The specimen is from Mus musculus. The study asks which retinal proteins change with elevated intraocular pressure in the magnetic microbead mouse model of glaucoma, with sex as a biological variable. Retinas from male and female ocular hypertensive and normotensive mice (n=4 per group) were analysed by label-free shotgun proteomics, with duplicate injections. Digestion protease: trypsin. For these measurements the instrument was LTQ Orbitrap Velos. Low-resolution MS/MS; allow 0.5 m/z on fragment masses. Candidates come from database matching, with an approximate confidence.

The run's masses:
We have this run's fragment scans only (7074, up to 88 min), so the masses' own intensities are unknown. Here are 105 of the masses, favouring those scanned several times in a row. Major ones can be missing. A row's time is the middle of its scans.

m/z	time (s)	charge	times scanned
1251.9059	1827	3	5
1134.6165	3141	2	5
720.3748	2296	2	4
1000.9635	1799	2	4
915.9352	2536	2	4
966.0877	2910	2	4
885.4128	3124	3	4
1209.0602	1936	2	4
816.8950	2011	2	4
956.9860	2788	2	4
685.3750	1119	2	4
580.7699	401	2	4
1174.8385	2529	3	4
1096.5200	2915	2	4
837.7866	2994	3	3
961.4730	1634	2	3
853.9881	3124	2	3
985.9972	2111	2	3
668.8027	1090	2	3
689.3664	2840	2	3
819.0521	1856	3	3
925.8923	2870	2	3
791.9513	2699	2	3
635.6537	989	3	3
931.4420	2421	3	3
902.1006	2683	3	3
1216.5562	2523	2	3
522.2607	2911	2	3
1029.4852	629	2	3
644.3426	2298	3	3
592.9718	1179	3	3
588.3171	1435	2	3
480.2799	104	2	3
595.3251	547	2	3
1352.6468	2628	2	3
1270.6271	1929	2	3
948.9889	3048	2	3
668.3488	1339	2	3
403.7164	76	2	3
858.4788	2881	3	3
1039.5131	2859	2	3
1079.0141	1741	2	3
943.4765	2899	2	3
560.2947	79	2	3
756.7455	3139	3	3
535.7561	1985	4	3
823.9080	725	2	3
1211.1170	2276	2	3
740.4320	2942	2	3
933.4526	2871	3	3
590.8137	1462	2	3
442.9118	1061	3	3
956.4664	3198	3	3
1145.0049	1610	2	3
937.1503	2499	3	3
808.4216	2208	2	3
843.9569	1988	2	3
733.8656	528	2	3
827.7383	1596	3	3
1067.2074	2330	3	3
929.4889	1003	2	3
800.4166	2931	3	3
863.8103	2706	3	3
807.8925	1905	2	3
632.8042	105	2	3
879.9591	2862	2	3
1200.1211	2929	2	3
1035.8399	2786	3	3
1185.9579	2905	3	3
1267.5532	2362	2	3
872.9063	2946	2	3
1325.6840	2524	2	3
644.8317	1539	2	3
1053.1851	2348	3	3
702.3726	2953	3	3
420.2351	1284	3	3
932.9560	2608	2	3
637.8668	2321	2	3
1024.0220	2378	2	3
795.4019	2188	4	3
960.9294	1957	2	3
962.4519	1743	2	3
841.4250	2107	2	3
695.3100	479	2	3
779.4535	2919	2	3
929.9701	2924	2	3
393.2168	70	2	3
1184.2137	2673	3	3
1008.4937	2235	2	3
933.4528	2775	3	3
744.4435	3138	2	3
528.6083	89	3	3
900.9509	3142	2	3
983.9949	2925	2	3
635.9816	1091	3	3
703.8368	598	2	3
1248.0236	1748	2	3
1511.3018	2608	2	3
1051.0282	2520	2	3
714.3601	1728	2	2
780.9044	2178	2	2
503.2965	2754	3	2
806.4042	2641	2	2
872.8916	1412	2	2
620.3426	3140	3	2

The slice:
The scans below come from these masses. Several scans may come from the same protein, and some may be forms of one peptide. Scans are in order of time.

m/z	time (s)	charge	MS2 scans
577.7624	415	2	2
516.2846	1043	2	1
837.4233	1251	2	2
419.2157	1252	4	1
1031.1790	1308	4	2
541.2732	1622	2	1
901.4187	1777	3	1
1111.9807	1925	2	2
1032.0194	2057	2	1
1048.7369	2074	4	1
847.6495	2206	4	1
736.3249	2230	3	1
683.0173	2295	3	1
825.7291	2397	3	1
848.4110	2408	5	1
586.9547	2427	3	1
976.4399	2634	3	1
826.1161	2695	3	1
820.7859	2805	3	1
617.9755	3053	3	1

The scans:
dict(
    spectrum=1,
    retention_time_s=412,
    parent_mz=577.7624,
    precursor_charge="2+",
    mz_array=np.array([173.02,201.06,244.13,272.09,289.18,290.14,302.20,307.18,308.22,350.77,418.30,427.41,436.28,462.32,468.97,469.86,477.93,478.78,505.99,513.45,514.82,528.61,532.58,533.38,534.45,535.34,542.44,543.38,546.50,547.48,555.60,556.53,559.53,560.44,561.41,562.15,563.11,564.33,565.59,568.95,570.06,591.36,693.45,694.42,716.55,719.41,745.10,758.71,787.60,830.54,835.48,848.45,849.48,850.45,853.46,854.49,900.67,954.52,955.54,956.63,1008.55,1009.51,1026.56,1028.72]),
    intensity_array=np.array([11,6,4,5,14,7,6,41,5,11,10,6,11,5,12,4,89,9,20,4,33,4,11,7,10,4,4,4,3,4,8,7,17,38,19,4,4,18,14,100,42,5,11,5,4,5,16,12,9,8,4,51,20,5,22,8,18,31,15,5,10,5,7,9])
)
Matches:
1. SLTC[Carbamidomethyl]EKEC[Carbamidomethyl]K | 99%
From: Odorant-binding protein 1a (Obp1a, Q9D3H2)
What each peak is: 568.95: prec-H2O++, 477.93: y7++, 848.45: b7, 307.18: y2, 954.52: y7, 853.46: y6, 849.48: b7 13C, 564.33: y4, 955.54: y7 13C, 289.18: y2-H2O, 436.28: y3, 693.45: y5, 534.45: y8++, 1008.55: b8, 418.30: y3-H2O or y6-H2O++, 854.49: y6 13C, 830.54: b7-H2O, 427.41: y6++, 201.06: b2, 302.20: b3, 694.42: y5 13C, 719.41: b6, 591.36: b5, 1009.51: b8 13C, 462.32: b4, 835.48: y6-H2O

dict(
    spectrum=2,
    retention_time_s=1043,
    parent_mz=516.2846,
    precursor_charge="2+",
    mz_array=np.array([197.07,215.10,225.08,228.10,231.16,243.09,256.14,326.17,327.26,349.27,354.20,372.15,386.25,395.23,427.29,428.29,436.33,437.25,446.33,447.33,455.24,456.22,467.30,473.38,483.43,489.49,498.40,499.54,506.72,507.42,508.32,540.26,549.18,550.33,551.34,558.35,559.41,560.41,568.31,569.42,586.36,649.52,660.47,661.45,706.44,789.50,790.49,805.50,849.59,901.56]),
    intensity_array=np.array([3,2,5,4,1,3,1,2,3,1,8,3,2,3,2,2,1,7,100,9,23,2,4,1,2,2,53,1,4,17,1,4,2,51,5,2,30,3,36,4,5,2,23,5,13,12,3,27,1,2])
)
Matches:
1. ELETLPTTK | 99%
From: Beta-A3/A1 crystallin protein (Cryba1, Q9QXC6)
What each peak is: 446.33: y4, 568.31: b5-H2O, 559.41: y5, 455.24: b4-H2O, 660.47: y6, 507.42: prec-H2O++, 789.50: y7, 447.33: y4 13C, 354.20: b3-H2O, 586.36: b5, 661.45: y6 13C, 225.08: b2-H2O, 569.42: b5-H2O 13C, 560.41: y5 13C, 395.23: y7++, 243.09: b2, 372.15: b3, 790.49: y7 13C, 215.10: a2, 456.22: b4-H2O 13C, 349.27: y3

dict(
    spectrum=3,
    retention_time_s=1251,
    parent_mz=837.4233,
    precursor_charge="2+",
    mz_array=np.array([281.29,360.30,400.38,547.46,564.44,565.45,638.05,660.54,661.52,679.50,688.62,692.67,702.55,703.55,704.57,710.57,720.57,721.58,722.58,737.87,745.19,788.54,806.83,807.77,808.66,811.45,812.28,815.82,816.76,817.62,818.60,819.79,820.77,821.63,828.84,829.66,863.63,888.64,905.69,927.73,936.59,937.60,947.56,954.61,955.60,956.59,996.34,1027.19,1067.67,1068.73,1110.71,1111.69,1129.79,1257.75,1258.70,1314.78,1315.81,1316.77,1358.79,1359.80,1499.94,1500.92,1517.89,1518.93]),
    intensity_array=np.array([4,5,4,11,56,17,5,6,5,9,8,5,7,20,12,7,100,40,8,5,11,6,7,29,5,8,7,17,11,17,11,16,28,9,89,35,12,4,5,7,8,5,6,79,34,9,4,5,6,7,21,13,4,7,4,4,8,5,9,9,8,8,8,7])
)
Matches:
1. GKITFYEDRGFQGR | 99%
From: Gamma-crystallin D (Crygd, P04342) (or a close relative)
What each peak is: 720.57: y6, 828.84: prec-H2O++, 954.61: b8, 564.44: y5, 721.58: y6 13C, 955.60: b8 13C, 1110.71: b9, 703.55: y6-NH3, 565.45: y5 13C, 817.62: y7-H2O, 1111.69: b9 13C, 704.57: y6-NH3 13C, 818.60: y7-H2O 13C, 745.19: y12++, 547.46: b5, 679.50: y11-H2O++, 1359.80: y11-NH3 13C, 1358.79: y11-NH3, 688.62: y11++, 936.59: b8-H2O, 1499.94: b13, 1500.92: b13 13C, 1257.75: y10-NH3, 702.55: y6-H2O, 710.57: b6, 947.56: y8-NH3, 638.05: y10++, 360.30: y3, 281.29: b3-H2O, 400.38: b4, 1314.78: b11, 1258.70: y10-NH3 13C

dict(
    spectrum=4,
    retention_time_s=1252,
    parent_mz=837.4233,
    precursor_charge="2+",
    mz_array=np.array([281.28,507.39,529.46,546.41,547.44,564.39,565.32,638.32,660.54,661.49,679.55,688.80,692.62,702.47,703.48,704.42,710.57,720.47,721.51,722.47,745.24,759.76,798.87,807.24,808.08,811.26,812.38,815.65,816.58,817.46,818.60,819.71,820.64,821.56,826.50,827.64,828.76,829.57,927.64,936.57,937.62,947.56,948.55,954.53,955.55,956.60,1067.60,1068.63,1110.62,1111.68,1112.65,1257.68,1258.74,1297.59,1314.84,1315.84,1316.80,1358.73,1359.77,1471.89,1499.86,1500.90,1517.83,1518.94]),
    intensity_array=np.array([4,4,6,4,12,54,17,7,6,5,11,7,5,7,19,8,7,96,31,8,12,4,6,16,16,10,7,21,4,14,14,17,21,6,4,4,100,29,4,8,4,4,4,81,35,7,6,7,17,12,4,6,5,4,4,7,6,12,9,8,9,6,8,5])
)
The same precursor as scan 3 and at about the same time. Shared peaks include scan 3's b6, b8, b9, b11, b13, y5, y6 and y12++.
Matches:
1. GKITFYEDRGFQGR | 99%
From: Gamma-crystallin D (Crygd, P04342) (or a close relative)
What each peak is: 828.76: prec-H2O++, 720.47: y6, 954.53: b8, 564.39: y5, 955.55: b8 13C, 721.51: y6 13C, 703.48: y6-NH3, 1110.62: b9, 565.32: y5 13C, 817.46: y7-H2O, 1358.73: y11-NH3, 745.24: y12++, 1111.68: b9 13C, 547.44: b5, 679.55: y11-H2O++, 1359.77: y11-NH3 13C, 1499.86: b13, 936.57: b8-H2O, 704.42: y6-NH3 13C, 710.57: b6, 702.47: y6-H2O, 1500.90: b13 13C, 529.46: b5-H2O, 1257.68: y10-NH3, 1258.74: y10-NH3 13C, 281.28: b3-H2O, 507.39: y4, 1314.84: b11, 546.41: y5-H2O, 947.56: y8-NH3

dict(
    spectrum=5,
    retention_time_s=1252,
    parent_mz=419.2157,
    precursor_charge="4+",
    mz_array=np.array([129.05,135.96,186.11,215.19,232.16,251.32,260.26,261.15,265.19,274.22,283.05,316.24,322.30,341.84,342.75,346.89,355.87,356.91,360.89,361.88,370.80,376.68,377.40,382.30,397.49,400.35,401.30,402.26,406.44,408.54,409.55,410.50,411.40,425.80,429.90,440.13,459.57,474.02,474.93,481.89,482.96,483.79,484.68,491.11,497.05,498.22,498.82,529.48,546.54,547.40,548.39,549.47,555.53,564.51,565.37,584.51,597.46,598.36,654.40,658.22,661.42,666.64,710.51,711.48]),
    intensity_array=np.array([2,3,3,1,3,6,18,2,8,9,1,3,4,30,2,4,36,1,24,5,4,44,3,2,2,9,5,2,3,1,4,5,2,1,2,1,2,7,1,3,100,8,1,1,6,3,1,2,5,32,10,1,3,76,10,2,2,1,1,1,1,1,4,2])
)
Same neutral mass as scan 3, in a different charge state and at about the same time. Shared peaks include scan 3's b4, b5 and b6.
Matches:
1. GKITFYEDRGFQGR | 99%
From: Gamma-crystallin D (Crygd, P04342) (or a close relative)
What each peak is: 482.96: y8++, 564.51: y5 or y9++, 376.68: y9+++, 355.87: b6++, 547.40: b5, 360.89: y6++, 548.39: b5 13C, 400.35: b4, 274.22: b5++, 265.19: b5-H2O++, 710.51: b6, 232.16: y2, 186.11: b2, 529.48: b5-H2O, 382.30: b4-H2O, 711.48: b6 13C

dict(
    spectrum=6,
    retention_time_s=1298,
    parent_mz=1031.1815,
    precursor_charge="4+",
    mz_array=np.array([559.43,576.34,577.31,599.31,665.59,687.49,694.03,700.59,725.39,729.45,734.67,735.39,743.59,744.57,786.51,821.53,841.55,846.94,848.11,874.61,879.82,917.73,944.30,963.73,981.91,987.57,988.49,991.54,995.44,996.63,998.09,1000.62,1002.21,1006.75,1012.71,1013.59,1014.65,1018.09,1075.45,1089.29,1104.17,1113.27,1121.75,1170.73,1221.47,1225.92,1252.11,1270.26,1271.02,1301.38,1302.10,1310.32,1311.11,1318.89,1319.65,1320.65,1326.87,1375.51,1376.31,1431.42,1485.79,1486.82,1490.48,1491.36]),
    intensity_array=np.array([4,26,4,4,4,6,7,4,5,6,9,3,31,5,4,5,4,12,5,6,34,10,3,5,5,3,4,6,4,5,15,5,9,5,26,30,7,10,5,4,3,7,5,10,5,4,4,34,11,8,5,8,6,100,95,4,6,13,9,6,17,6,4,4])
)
Matches:
1. SVRSC[Carbamidomethyl]PDAHTSDTASDSEASDSDAMDQSREEPLGDGELP | 60%
From: Activator protein 4 (Tfap4, Q9JIZ5), if the peptide is right
What each peak is: 1318.89: y25++, 743.59: b14++, 1485.79: b14, 687.49: b6, 1486.82: b14 13C

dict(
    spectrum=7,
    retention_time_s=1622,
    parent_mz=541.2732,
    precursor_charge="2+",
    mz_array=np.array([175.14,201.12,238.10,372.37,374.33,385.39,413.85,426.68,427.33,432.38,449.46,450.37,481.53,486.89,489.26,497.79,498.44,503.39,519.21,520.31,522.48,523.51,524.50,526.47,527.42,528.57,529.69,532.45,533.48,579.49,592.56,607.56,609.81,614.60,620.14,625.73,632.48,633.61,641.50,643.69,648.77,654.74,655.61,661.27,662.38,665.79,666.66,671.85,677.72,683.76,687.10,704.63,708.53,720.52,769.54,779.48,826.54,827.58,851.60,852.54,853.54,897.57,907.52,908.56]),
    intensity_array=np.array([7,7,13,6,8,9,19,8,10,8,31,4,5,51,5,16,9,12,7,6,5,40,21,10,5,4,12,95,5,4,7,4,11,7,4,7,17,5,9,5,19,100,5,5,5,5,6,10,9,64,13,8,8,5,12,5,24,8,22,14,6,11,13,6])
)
Matches:
1. [Acetyl]-VGGGATTPSHR | 40%
From: Transmembrane protein 198 (Tmem198, A0A087WRW1), if the peptide is right
What each peak is: 532.45: prec-H2O++, 826.54: y8, 413.85: y8++, 238.10: b3-H2O, 907.52: b10, 769.54: y7, 385.39: y7++, 827.58: y8 13C, 175.14: y1, 908.56: b10 13C, 579.49: y5-H2O

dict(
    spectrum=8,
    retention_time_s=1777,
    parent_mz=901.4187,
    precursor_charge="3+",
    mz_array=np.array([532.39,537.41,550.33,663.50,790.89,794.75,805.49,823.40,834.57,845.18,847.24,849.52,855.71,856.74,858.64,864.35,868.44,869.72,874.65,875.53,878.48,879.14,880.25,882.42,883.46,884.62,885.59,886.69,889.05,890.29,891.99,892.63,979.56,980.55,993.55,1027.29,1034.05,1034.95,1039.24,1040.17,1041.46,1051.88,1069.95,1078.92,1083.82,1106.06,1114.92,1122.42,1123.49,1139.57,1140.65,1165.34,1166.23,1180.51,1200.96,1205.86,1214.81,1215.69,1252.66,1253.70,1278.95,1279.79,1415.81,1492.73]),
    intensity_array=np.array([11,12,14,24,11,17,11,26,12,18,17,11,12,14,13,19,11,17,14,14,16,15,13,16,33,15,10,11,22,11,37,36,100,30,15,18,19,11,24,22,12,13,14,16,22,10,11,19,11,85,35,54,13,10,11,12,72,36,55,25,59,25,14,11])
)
Matches:
1. [Acetyl]-ASGSMATSEEERSLREC[Carbamidomethyl]ELYVQK | 90%
From: cAMP-dependent protein kinase type I-alpha regulatory subunit (Prkar1a, Q9DBC7)
What each peak is: 1214.81: b21++, 1278.95: b22++, 1165.34: b20++, 1083.82: b19++, 864.35: b9, 1122.42: b11, 1027.29: b18++, 882.42: b16++, 1078.92: y17++, 993.55: b10, 537.41: y4, 855.71: y13++, 790.89: y12++, 1123.49: b11 13C

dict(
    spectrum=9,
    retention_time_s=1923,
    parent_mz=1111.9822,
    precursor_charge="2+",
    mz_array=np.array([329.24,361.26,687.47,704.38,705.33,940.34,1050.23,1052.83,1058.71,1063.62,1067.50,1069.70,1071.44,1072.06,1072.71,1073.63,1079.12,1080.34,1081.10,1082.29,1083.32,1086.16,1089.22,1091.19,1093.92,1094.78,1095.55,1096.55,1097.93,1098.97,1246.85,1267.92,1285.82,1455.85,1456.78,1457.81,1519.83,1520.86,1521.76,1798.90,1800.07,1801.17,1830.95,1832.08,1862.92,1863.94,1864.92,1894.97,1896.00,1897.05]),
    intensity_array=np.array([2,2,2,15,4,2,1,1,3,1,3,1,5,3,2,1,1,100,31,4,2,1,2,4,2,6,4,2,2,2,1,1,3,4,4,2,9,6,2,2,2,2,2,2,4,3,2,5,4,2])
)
Matches:
1. RGDYPDYQQWM[Oxidation]GFSDSVR | 60%
From: Gamma-crystallin D (Crygd, P04342) (or a close relative), if the peptide is right
What each peak is: 704.38: b6, 1519.83: y12, 1520.86: y12 13C, 1894.97: y15, 1896.00: y15 13C, 705.33: b6 13C, 1862.92: b15, 1456.78: b11, 1863.94: b15 13C, 1457.81: b11 13C, 361.26: y3, 687.47: b6-NH3

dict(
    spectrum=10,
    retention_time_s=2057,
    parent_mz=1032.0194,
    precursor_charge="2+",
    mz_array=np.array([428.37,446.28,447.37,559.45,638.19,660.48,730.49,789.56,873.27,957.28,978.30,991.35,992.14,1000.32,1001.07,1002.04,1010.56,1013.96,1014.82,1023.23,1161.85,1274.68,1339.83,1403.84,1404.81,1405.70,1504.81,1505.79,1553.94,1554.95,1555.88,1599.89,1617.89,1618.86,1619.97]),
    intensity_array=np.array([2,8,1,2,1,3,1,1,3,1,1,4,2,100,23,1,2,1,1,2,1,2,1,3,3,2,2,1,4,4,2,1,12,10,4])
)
Relative to scan 2, the neutral mass is about 1031.47 Da heavier. Shared peaks include scan 2's y4, y5, y6 and y7. Moved by the same mass: scan 2's b2 to 1274.68 (b10 here), b3 to 1403.84 (b11 here), b5 to 1617.89 (b13 here).
Matches:
1. [Acetyl]-M[Oxidation]ETQTVQRELETLPTTK | 90%
From: Beta-A3/A1 crystallin protein (Cryba1, Q9QXC6)
What each peak is: 1617.89: b13, 1618.86: b13 13C, 446.28: y4, 1403.84: b11, 873.27: y15++, 1404.81: b11 13C, 660.48: y6, 1504.81: b12, 1274.68: b10, 559.45: y5, 447.37: y4 13C, 789.56: y7, 1505.79: b12 13C, 1599.89: b13-H2O

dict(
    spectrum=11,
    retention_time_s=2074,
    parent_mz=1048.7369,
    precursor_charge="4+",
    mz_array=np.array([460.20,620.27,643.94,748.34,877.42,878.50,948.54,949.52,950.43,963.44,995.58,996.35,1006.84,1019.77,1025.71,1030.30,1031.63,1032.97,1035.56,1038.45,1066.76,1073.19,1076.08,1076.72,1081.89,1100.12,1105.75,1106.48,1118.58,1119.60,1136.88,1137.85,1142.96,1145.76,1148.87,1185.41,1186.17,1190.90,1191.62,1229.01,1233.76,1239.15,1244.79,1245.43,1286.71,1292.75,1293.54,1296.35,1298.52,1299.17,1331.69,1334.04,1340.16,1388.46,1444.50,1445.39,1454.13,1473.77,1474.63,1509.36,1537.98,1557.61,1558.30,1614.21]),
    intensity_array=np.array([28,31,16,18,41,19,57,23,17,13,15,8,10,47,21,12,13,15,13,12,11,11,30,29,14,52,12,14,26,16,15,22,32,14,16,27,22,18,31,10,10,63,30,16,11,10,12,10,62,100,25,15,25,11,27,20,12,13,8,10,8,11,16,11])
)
Matches:
1. QAVPLIGSQANSEDRHLVDQMPDSSDNPAGLAEQC[Carbamidomethyl]PGMR isolated at M+1 | 45%
2. QAVPLIGSQANSEDRHLVDQMPDSSDN[Deamidated]PAGLAEQC[Carbamidomethyl]PGMR | 15%
3. QAVPLIGSQ[Deamidated]ANSEDRHLVDQMPDSSDNPAGLAEQC[Carbamidomethyl]PGMR | 5%
4. QAVPLIGSQAN[Deamidated]SEDRHLVDQMPDSSDNPAGLAEQC[Carbamidomethyl]PGMR | 5%
From: Cyclin-dependent kinase inhibitor 1B (Cdkn1b, P46414), if the peptide is right
What each peak is for the leading candidate: 1298.52: y36+++, 948.54: y8, 1100.12: y30+++, 877.42: y7, 1191.62: b34+++, 620.27: y5, 1244.79: y23++, 460.20: y4, 1118.58: y10, 949.52: y8 13C, 878.50: y7 13C, 748.34: y6, 1190.90: y33+++, 643.94: y12++, 1119.60: y10 13C, 1148.87: b33+++, 1145.76: b21++, 1286.71: y12

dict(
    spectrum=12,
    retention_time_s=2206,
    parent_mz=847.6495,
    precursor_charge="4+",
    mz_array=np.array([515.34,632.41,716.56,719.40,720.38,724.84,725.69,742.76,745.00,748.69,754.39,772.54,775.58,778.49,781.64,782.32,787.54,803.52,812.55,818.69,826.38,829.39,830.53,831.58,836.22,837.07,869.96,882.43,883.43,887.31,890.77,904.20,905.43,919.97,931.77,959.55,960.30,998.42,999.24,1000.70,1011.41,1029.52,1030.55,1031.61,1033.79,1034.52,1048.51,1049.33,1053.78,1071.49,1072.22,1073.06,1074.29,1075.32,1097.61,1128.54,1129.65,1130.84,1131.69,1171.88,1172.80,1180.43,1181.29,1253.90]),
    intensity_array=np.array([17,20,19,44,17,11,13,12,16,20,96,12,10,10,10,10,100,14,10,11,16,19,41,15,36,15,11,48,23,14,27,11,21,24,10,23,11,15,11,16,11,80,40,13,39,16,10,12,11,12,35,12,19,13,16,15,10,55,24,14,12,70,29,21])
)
Matches:
1. TQYQGDNHYELVKETPENLVFYSENVDR | 99%
From: a variant or close relative of Odorant-binding protein 1a (Obp1a, Q9D3H2)
What each peak is: 787.54: b20+++, 754.39: b19+++, 1029.52: y8, 1180.43: b20++, 1130.84: b19++, 882.43: y7, 719.40: y6, 1030.55: y8 13C, 1033.79: b26+++, 836.22: b21+++, 1072.22: b27+++, 883.43: y7 13C, 1253.90: b21++, 632.41: y5, 1074.29: b18++, 720.38: y6 13C, 1128.54: y9, 904.20: b15++, 724.84: b12++, 1129.65: y9 13C

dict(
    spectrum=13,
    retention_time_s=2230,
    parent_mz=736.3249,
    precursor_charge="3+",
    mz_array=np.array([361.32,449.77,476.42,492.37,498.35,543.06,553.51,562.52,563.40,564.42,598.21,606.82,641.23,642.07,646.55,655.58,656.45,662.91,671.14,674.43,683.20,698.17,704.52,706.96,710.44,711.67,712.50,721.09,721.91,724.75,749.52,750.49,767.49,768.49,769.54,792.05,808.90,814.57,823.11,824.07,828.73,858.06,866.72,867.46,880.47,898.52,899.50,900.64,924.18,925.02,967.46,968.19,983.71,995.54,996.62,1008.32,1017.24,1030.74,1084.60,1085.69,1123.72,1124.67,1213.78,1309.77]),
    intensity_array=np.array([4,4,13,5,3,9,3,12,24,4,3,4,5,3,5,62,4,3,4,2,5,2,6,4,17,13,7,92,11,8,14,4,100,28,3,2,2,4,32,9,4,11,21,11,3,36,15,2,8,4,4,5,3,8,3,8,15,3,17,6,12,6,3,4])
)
Matches:
1. RGDYPDYQQWMGFSDSVR | 99%
From: Gamma-crystallin D (Crygd, P04342) (or a close relative)
What each peak is: 767.49: y7, 721.09: b11++, 655.58: b10++, 898.52: y8, 823.11: b13++, 768.49: y7 13C, 563.40: y5, 866.72: b14++, 1084.60: y9, 710.44: y6, 899.50: y8 13C, 1017.24: b17++ or y17-H2O++, 749.52: b12++ or y7-H2O, 476.42: y4, 562.52: b9++, 1123.72: b9, 867.46: b7, 543.06: y9++, 924.18: b15++, 995.54: b8, 704.52: b6, 1085.69: y9 13C, 1124.67: b9 13C, 492.37: b4, 564.42: y5 13C, 671.14: y11++, 449.77: y8++, 1309.77: b10, 361.32: y3, 606.82: y10++, 880.47: y8-H2O, 498.35: b8++, 996.62: b8 13C

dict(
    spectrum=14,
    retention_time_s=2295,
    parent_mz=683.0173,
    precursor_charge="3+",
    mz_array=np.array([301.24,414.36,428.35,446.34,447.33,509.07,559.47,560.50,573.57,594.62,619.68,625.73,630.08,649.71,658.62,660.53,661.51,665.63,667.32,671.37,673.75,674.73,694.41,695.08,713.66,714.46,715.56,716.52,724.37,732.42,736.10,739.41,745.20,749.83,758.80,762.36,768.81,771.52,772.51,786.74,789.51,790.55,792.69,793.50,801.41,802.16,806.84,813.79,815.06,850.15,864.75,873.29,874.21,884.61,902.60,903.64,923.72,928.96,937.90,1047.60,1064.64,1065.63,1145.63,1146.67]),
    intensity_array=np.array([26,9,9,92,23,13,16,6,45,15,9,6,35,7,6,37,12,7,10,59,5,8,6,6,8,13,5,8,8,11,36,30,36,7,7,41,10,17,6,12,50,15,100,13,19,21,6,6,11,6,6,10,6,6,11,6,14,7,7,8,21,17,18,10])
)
Relative to scan 10, this peptide measures about 15.99 Da lighter. Shared peaks include that scan's y4, y5, y6, y7 and y15++.
Matches:
1. [Acetyl]-METQTVQRELETLPTTK | 99%
From: Beta-A3/A1 crystallin protein (Cryba1, Q9QXC6)
What each peak is: 792.69: b13-H2O++, 446.34: y4, 789.51: y7, 573.57: b9++, 660.53: y6, 745.20: b12++, 736.10: b12-H2O++, 630.08: b10++, 447.33: y4 13C, 801.41: b13++, 1145.63: b9, 771.52: y7-H2O, 559.47: y5, 790.55: y7 13C, 594.62: y10++, 714.46: b6-H2O, 509.07: b8++, 661.51: y6 13C, 902.60: y8, 732.42: b6, 873.29: y15++, 1146.67: b9 13C, 428.35: y4-H2O, 758.80: y13++, 903.64: y8 13C, 560.50: y5 13C, 694.41: b11++, 884.61: y8-H2O, 658.62: y11++, 850.15: b14++, 715.56: b6-H2O 13C

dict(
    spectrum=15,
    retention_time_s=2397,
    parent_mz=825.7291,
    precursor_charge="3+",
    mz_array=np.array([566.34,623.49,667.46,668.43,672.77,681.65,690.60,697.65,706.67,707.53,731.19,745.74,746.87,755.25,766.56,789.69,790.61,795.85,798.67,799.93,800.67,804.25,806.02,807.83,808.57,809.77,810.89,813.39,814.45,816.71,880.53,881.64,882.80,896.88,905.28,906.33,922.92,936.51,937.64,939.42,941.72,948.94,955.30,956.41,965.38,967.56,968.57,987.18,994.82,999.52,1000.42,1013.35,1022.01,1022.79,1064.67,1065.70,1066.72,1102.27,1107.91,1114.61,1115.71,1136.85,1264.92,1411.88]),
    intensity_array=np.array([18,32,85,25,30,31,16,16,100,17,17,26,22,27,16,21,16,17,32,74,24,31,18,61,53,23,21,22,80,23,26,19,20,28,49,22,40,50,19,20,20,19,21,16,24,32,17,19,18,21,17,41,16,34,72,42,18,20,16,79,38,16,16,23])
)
Matches:
1. WGNKGFFVQPTVFSNVTDEM[Oxidation]R | 99%
From: Aldehyde dehydrogenase 1A1 (Aldh1a1, P24549) (or a close relative)
What each peak is: 706.67: y12++, 667.46: y5, 1114.61: y9, 1064.67: b9, 936.51: b8, 905.28: b16++, 1065.70: b9 13C, 1013.35: b18++, 1115.71: y9 13C, 967.56: y8, 798.67: b14++, 681.65: b12++, 755.25: b13++, 880.53: y7, 668.43: y5 13C, 1411.88: y12, 789.69: b14-H2O++, 881.64: y7 13C, 937.64: b8 13C, 566.34: y4, 968.57: y8 13C, 766.56: y6, 690.60: b6

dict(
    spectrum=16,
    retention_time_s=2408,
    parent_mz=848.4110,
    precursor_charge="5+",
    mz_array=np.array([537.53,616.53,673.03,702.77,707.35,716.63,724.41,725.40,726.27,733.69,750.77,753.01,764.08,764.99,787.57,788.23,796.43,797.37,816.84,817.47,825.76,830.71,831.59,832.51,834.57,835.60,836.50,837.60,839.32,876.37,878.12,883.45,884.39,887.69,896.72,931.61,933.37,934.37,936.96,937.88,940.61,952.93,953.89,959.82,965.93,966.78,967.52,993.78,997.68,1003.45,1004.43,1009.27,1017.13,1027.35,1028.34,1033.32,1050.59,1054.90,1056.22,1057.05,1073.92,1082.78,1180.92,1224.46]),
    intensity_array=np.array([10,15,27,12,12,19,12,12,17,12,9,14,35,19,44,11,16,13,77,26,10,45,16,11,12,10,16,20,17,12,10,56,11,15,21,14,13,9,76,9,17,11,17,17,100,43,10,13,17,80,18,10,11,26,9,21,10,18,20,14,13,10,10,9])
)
Matches:
1. YRLPSNVDQSALSC[Carbamidomethyl]SLSADGMLTFSGPKVQSGLDAGHSER | 90%
From: Alpha-crystallin A chain (Cryaa, P24622)
What each peak is: 965.93: y28+++, 1003.45: y29+++, 816.84: y24+++, 883.45: y26+++, 787.57: y23+++, 764.08: y22+++, 673.03: b12++, 896.72: b16++, 716.63: b13++, 796.43: b14++, 616.53: b11++, 537.53: b9++, 1180.92: y23++

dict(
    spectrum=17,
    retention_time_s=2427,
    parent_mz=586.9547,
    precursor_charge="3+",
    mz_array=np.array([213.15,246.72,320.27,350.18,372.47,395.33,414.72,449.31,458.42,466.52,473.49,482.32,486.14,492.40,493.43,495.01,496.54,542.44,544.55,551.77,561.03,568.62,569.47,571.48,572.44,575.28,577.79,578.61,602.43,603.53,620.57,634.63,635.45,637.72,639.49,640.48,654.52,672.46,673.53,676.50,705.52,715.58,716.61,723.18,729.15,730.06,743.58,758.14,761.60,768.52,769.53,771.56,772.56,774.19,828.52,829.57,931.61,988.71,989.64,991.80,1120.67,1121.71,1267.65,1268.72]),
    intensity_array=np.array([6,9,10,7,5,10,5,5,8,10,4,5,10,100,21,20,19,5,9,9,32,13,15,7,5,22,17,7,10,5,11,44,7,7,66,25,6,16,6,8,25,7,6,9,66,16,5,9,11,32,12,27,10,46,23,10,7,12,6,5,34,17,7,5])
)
Matches:
1. FDSAAENPRDEPRVR | 90%
From: MHC H-2K antigen (H2-K1, Q31141)
What each peak is: 492.40: b5, 639.49: y5-NH3, 634.63: y10++, 561.03: y9-H2O++, 771.56: y6, 705.52: y12++, 640.48: y5-NH3 13C, 493.43: b5 13C, 495.01: b9++, 988.71: b9, 486.14: b9-H2O++, 772.56: y6 13C, 350.18: b3, 1267.65: y10, 989.64: b9 13C, 1268.72: y10 13C, 743.58: b13++

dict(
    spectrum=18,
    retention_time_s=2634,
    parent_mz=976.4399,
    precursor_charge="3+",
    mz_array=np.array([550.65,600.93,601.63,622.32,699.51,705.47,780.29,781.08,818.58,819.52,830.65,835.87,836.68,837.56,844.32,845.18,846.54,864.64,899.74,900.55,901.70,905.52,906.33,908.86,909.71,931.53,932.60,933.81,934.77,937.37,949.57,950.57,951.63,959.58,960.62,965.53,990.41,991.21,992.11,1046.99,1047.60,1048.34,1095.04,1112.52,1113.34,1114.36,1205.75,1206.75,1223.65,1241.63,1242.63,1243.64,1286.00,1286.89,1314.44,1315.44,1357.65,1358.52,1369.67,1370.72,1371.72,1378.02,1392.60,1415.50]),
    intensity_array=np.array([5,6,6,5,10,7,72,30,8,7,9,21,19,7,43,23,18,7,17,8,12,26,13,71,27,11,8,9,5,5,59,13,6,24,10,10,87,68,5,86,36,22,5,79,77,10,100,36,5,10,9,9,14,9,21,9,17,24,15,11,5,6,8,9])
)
Matches:
1. VDSGC[Carbamidomethyl]WMLYEQPNFTGC[Carbamidomethyl]QYFLRR | 90%
From: Gamma-crystallin D (Crygd, P04342)
What each peak is: 990.41: y15++, 1046.99: y16++, 1112.52: b9 or y17++, 780.29: y12++, 908.86: y14++, 949.57: b8, 844.32: y13++, 905.52: y21+++, 1369.67: b11, 950.57: b8 13C, 1370.72: b11 13C, 931.53: b8-H2O, 1241.63: b10, 932.60: b8-H2O 13C, 705.47: b6, 600.93: y9++, 1223.65: b10-H2O, 550.65: y8++

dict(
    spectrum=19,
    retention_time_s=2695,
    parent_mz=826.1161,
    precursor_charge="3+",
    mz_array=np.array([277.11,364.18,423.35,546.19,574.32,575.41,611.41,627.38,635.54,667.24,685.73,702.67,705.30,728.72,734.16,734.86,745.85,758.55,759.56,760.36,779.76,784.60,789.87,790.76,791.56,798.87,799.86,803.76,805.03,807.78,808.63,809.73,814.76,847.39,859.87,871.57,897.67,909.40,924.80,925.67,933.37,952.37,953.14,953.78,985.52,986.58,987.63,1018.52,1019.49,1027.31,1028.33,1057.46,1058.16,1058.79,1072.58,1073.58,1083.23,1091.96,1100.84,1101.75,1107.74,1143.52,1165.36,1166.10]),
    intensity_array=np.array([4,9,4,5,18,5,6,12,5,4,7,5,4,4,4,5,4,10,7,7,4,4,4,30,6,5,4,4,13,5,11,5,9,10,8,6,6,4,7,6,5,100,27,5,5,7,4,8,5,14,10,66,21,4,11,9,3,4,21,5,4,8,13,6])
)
Matches:
1. M[Oxidation]ESPIPILPLPTPDAETEKLIR | 90%
From: Septin-5 (Septin5, Q9Z2Q6)
What each peak is: 952.37: y17++, 1057.46: y19++, 790.76: y14++, 1100.84: y20++, 574.32: b5, 1165.36: y21++, 847.39: y15++, 364.18: b3, 897.67: b8, 871.57: y7-NH3, 575.41: b5 13C, 277.11: b2, 784.60: b7, 1107.74: b10

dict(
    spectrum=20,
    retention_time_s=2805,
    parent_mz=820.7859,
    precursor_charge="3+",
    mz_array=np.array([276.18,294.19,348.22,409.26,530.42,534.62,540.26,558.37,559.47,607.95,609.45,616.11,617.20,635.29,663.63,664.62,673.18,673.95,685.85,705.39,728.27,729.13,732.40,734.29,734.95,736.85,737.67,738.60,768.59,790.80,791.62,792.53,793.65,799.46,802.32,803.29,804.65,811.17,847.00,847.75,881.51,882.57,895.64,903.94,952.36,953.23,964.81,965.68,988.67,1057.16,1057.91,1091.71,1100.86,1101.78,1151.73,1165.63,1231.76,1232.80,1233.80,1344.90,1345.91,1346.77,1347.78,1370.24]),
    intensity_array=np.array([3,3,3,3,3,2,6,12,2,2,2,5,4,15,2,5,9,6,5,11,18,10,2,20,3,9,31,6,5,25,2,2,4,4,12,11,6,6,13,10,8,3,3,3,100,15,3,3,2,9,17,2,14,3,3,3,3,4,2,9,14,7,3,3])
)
Compared with scan 19, the neutral mass is about 15.99 Da lighter. Recurring here: scan 19's y14++, y15++, y17++, y19++ and y20++. Moved by the same mass: scan 19's b3 to 348.22, b5 to 558.37, b7 to 768.59, b8 to 881.51, b10 to 1091.71.
Matches:
1. MESPIPILPLPTPDAETEKLIR | 90%
From: Septin-5 (Septin5, Q9Z2Q6)
What each peak is: 952.36: y17++, 790.80: y14++, 734.29: y20+++, 728.27: y20-H2O+++, 635.29: y17+++, 1100.86: y20++, 847.00: y15++, 558.37: b5, 705.39: y19+++, 1057.16: y19++, 673.18: y18+++, 881.51: b8, 540.26: b5-H2O, 768.59: b7, 348.22: b3, 882.57: b8 13C, 1091.71: b10, 559.47: b5 13C

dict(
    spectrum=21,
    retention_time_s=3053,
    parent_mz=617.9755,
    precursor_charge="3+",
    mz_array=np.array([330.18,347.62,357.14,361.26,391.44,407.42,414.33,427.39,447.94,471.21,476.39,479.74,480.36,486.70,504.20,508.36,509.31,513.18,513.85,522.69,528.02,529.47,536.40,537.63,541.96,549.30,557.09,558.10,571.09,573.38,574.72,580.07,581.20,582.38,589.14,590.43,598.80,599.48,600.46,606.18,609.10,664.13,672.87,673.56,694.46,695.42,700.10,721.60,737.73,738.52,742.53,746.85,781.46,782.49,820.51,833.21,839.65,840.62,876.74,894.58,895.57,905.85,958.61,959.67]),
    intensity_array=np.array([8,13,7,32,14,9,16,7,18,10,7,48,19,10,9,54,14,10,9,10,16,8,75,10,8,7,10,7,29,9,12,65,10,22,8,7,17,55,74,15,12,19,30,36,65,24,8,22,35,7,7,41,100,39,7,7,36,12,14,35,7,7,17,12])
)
Matches:
1. VNRPSSWMLSWFWR | 99%
From: Cyclic nucleotide-gated channel beta-1 (Cngb1, E1AZ71)
What each peak is: 781.46: y5, 536.40: b9++ or b5-H2O, 580.07: b10++, 694.46: y4, 508.36: y3, 479.74: b8++, 746.85: b12++, 782.49: y5 13C, 839.65: b13++, 894.58: y6, 361.26: y2, 672.87: b11++, 695.42: y4 13C, 447.94: y6++, 958.61: b8, 414.33: b7++, 391.44: y5++, 509.31: y3 13C, 959.67: b8 13C, 895.57: y6 13C

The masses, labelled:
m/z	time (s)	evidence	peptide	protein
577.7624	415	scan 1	SLTC[Carbamidomethyl]EKEC[Carbamidomethyl]K	Obp1a
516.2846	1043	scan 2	ELETLPTTK	Cryba1
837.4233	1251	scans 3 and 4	GKITFYEDRGFQGR	Crygd (or a close relative)
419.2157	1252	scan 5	GKITFYEDRGFQGR	Crygd (or a close relative)
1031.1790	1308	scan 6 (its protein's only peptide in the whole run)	SVRSC[Carbamidomethyl]PDAHTSDTASDSEASDSDAMDQSREEPLGDGELP (uncertain)	Tfap4, if the peptide is right (rests on one peptide)
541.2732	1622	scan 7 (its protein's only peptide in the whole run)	[Acetyl]-VGGGATTPSHR (only a guess)	Tmem198, if the peptide is right (rests on one peptide)
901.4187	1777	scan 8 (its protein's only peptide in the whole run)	[Acetyl]-ASGSMATSEEERSLREC[Carbamidomethyl]ELYVQK	Prkar1a (rests on one peptide)
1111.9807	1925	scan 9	RGDYPDYQQWM[Oxidation]GFSDSVR (uncertain)	Crygd (or a close relative), if the peptide is right
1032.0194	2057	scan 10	[Acetyl]-M[Oxidation]ETQTVQRELETLPTTK	Cryba1
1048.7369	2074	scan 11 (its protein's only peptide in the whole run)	QAVPLIGSQANSEDRHLVDQMPDSSDNPAGLAEQC[Carbamidomethyl]PGMR isolated at M+1 (only a guess)	Cdkn1b, if the peptide is right (rests on one peptide)
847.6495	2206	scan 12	TQYQGDNHYELVKETPENLVFYSENVDR	a variant or close relative of Obp1a
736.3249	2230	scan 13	RGDYPDYQQWMGFSDSVR	Crygd (or a close relative)
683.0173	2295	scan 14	[Acetyl]-METQTVQRELETLPTTK	Cryba1
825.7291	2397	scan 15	WGNKGFFVQPTVFSNVTDEM[Oxidation]R	Aldh1a1 (or a close relative)
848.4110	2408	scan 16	YRLPSNVDQSALSC[Carbamidomethyl]SLSADGMLTFSGPKVQSGLDAGHSER	Cryaa
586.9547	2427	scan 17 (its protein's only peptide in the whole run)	FDSAAENPRDEPRVR	H2-K1 (rests on one peptide)
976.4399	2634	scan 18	VDSGC[Carbamidomethyl]WMLYEQPNFTGC[Carbamidomethyl]QYFLRR	Crygd
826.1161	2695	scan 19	M[Oxidation]ESPIPILPLPTPDAETEKLIR	Septin5
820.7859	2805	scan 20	MESPIPILPLPTPDAETEKLIR	Septin5
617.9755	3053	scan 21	VNRPSSWMLSWFWR	Cngb1

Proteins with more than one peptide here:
- Scans 1 and 12: 2 peptides of Odorant-binding protein 1a (Obp1a, Q9D3H2) or of its close relatives.
- Scans 2, 10 and 14: 2 peptides of Beta-A3/A1 crystallin protein (Cryba1, Q9QXC6). These scans cover residues 1-17 of its 215 residues.
- Scans 3, 4, 5, 13 and 18: 3 peptides of Gamma-crystallin D (Crygd, P04342). These scans cover residues 2-15 and 38-77 of its 174 residues. 2 of the peptides could also come from a close relative. Scan 9 may belong here too.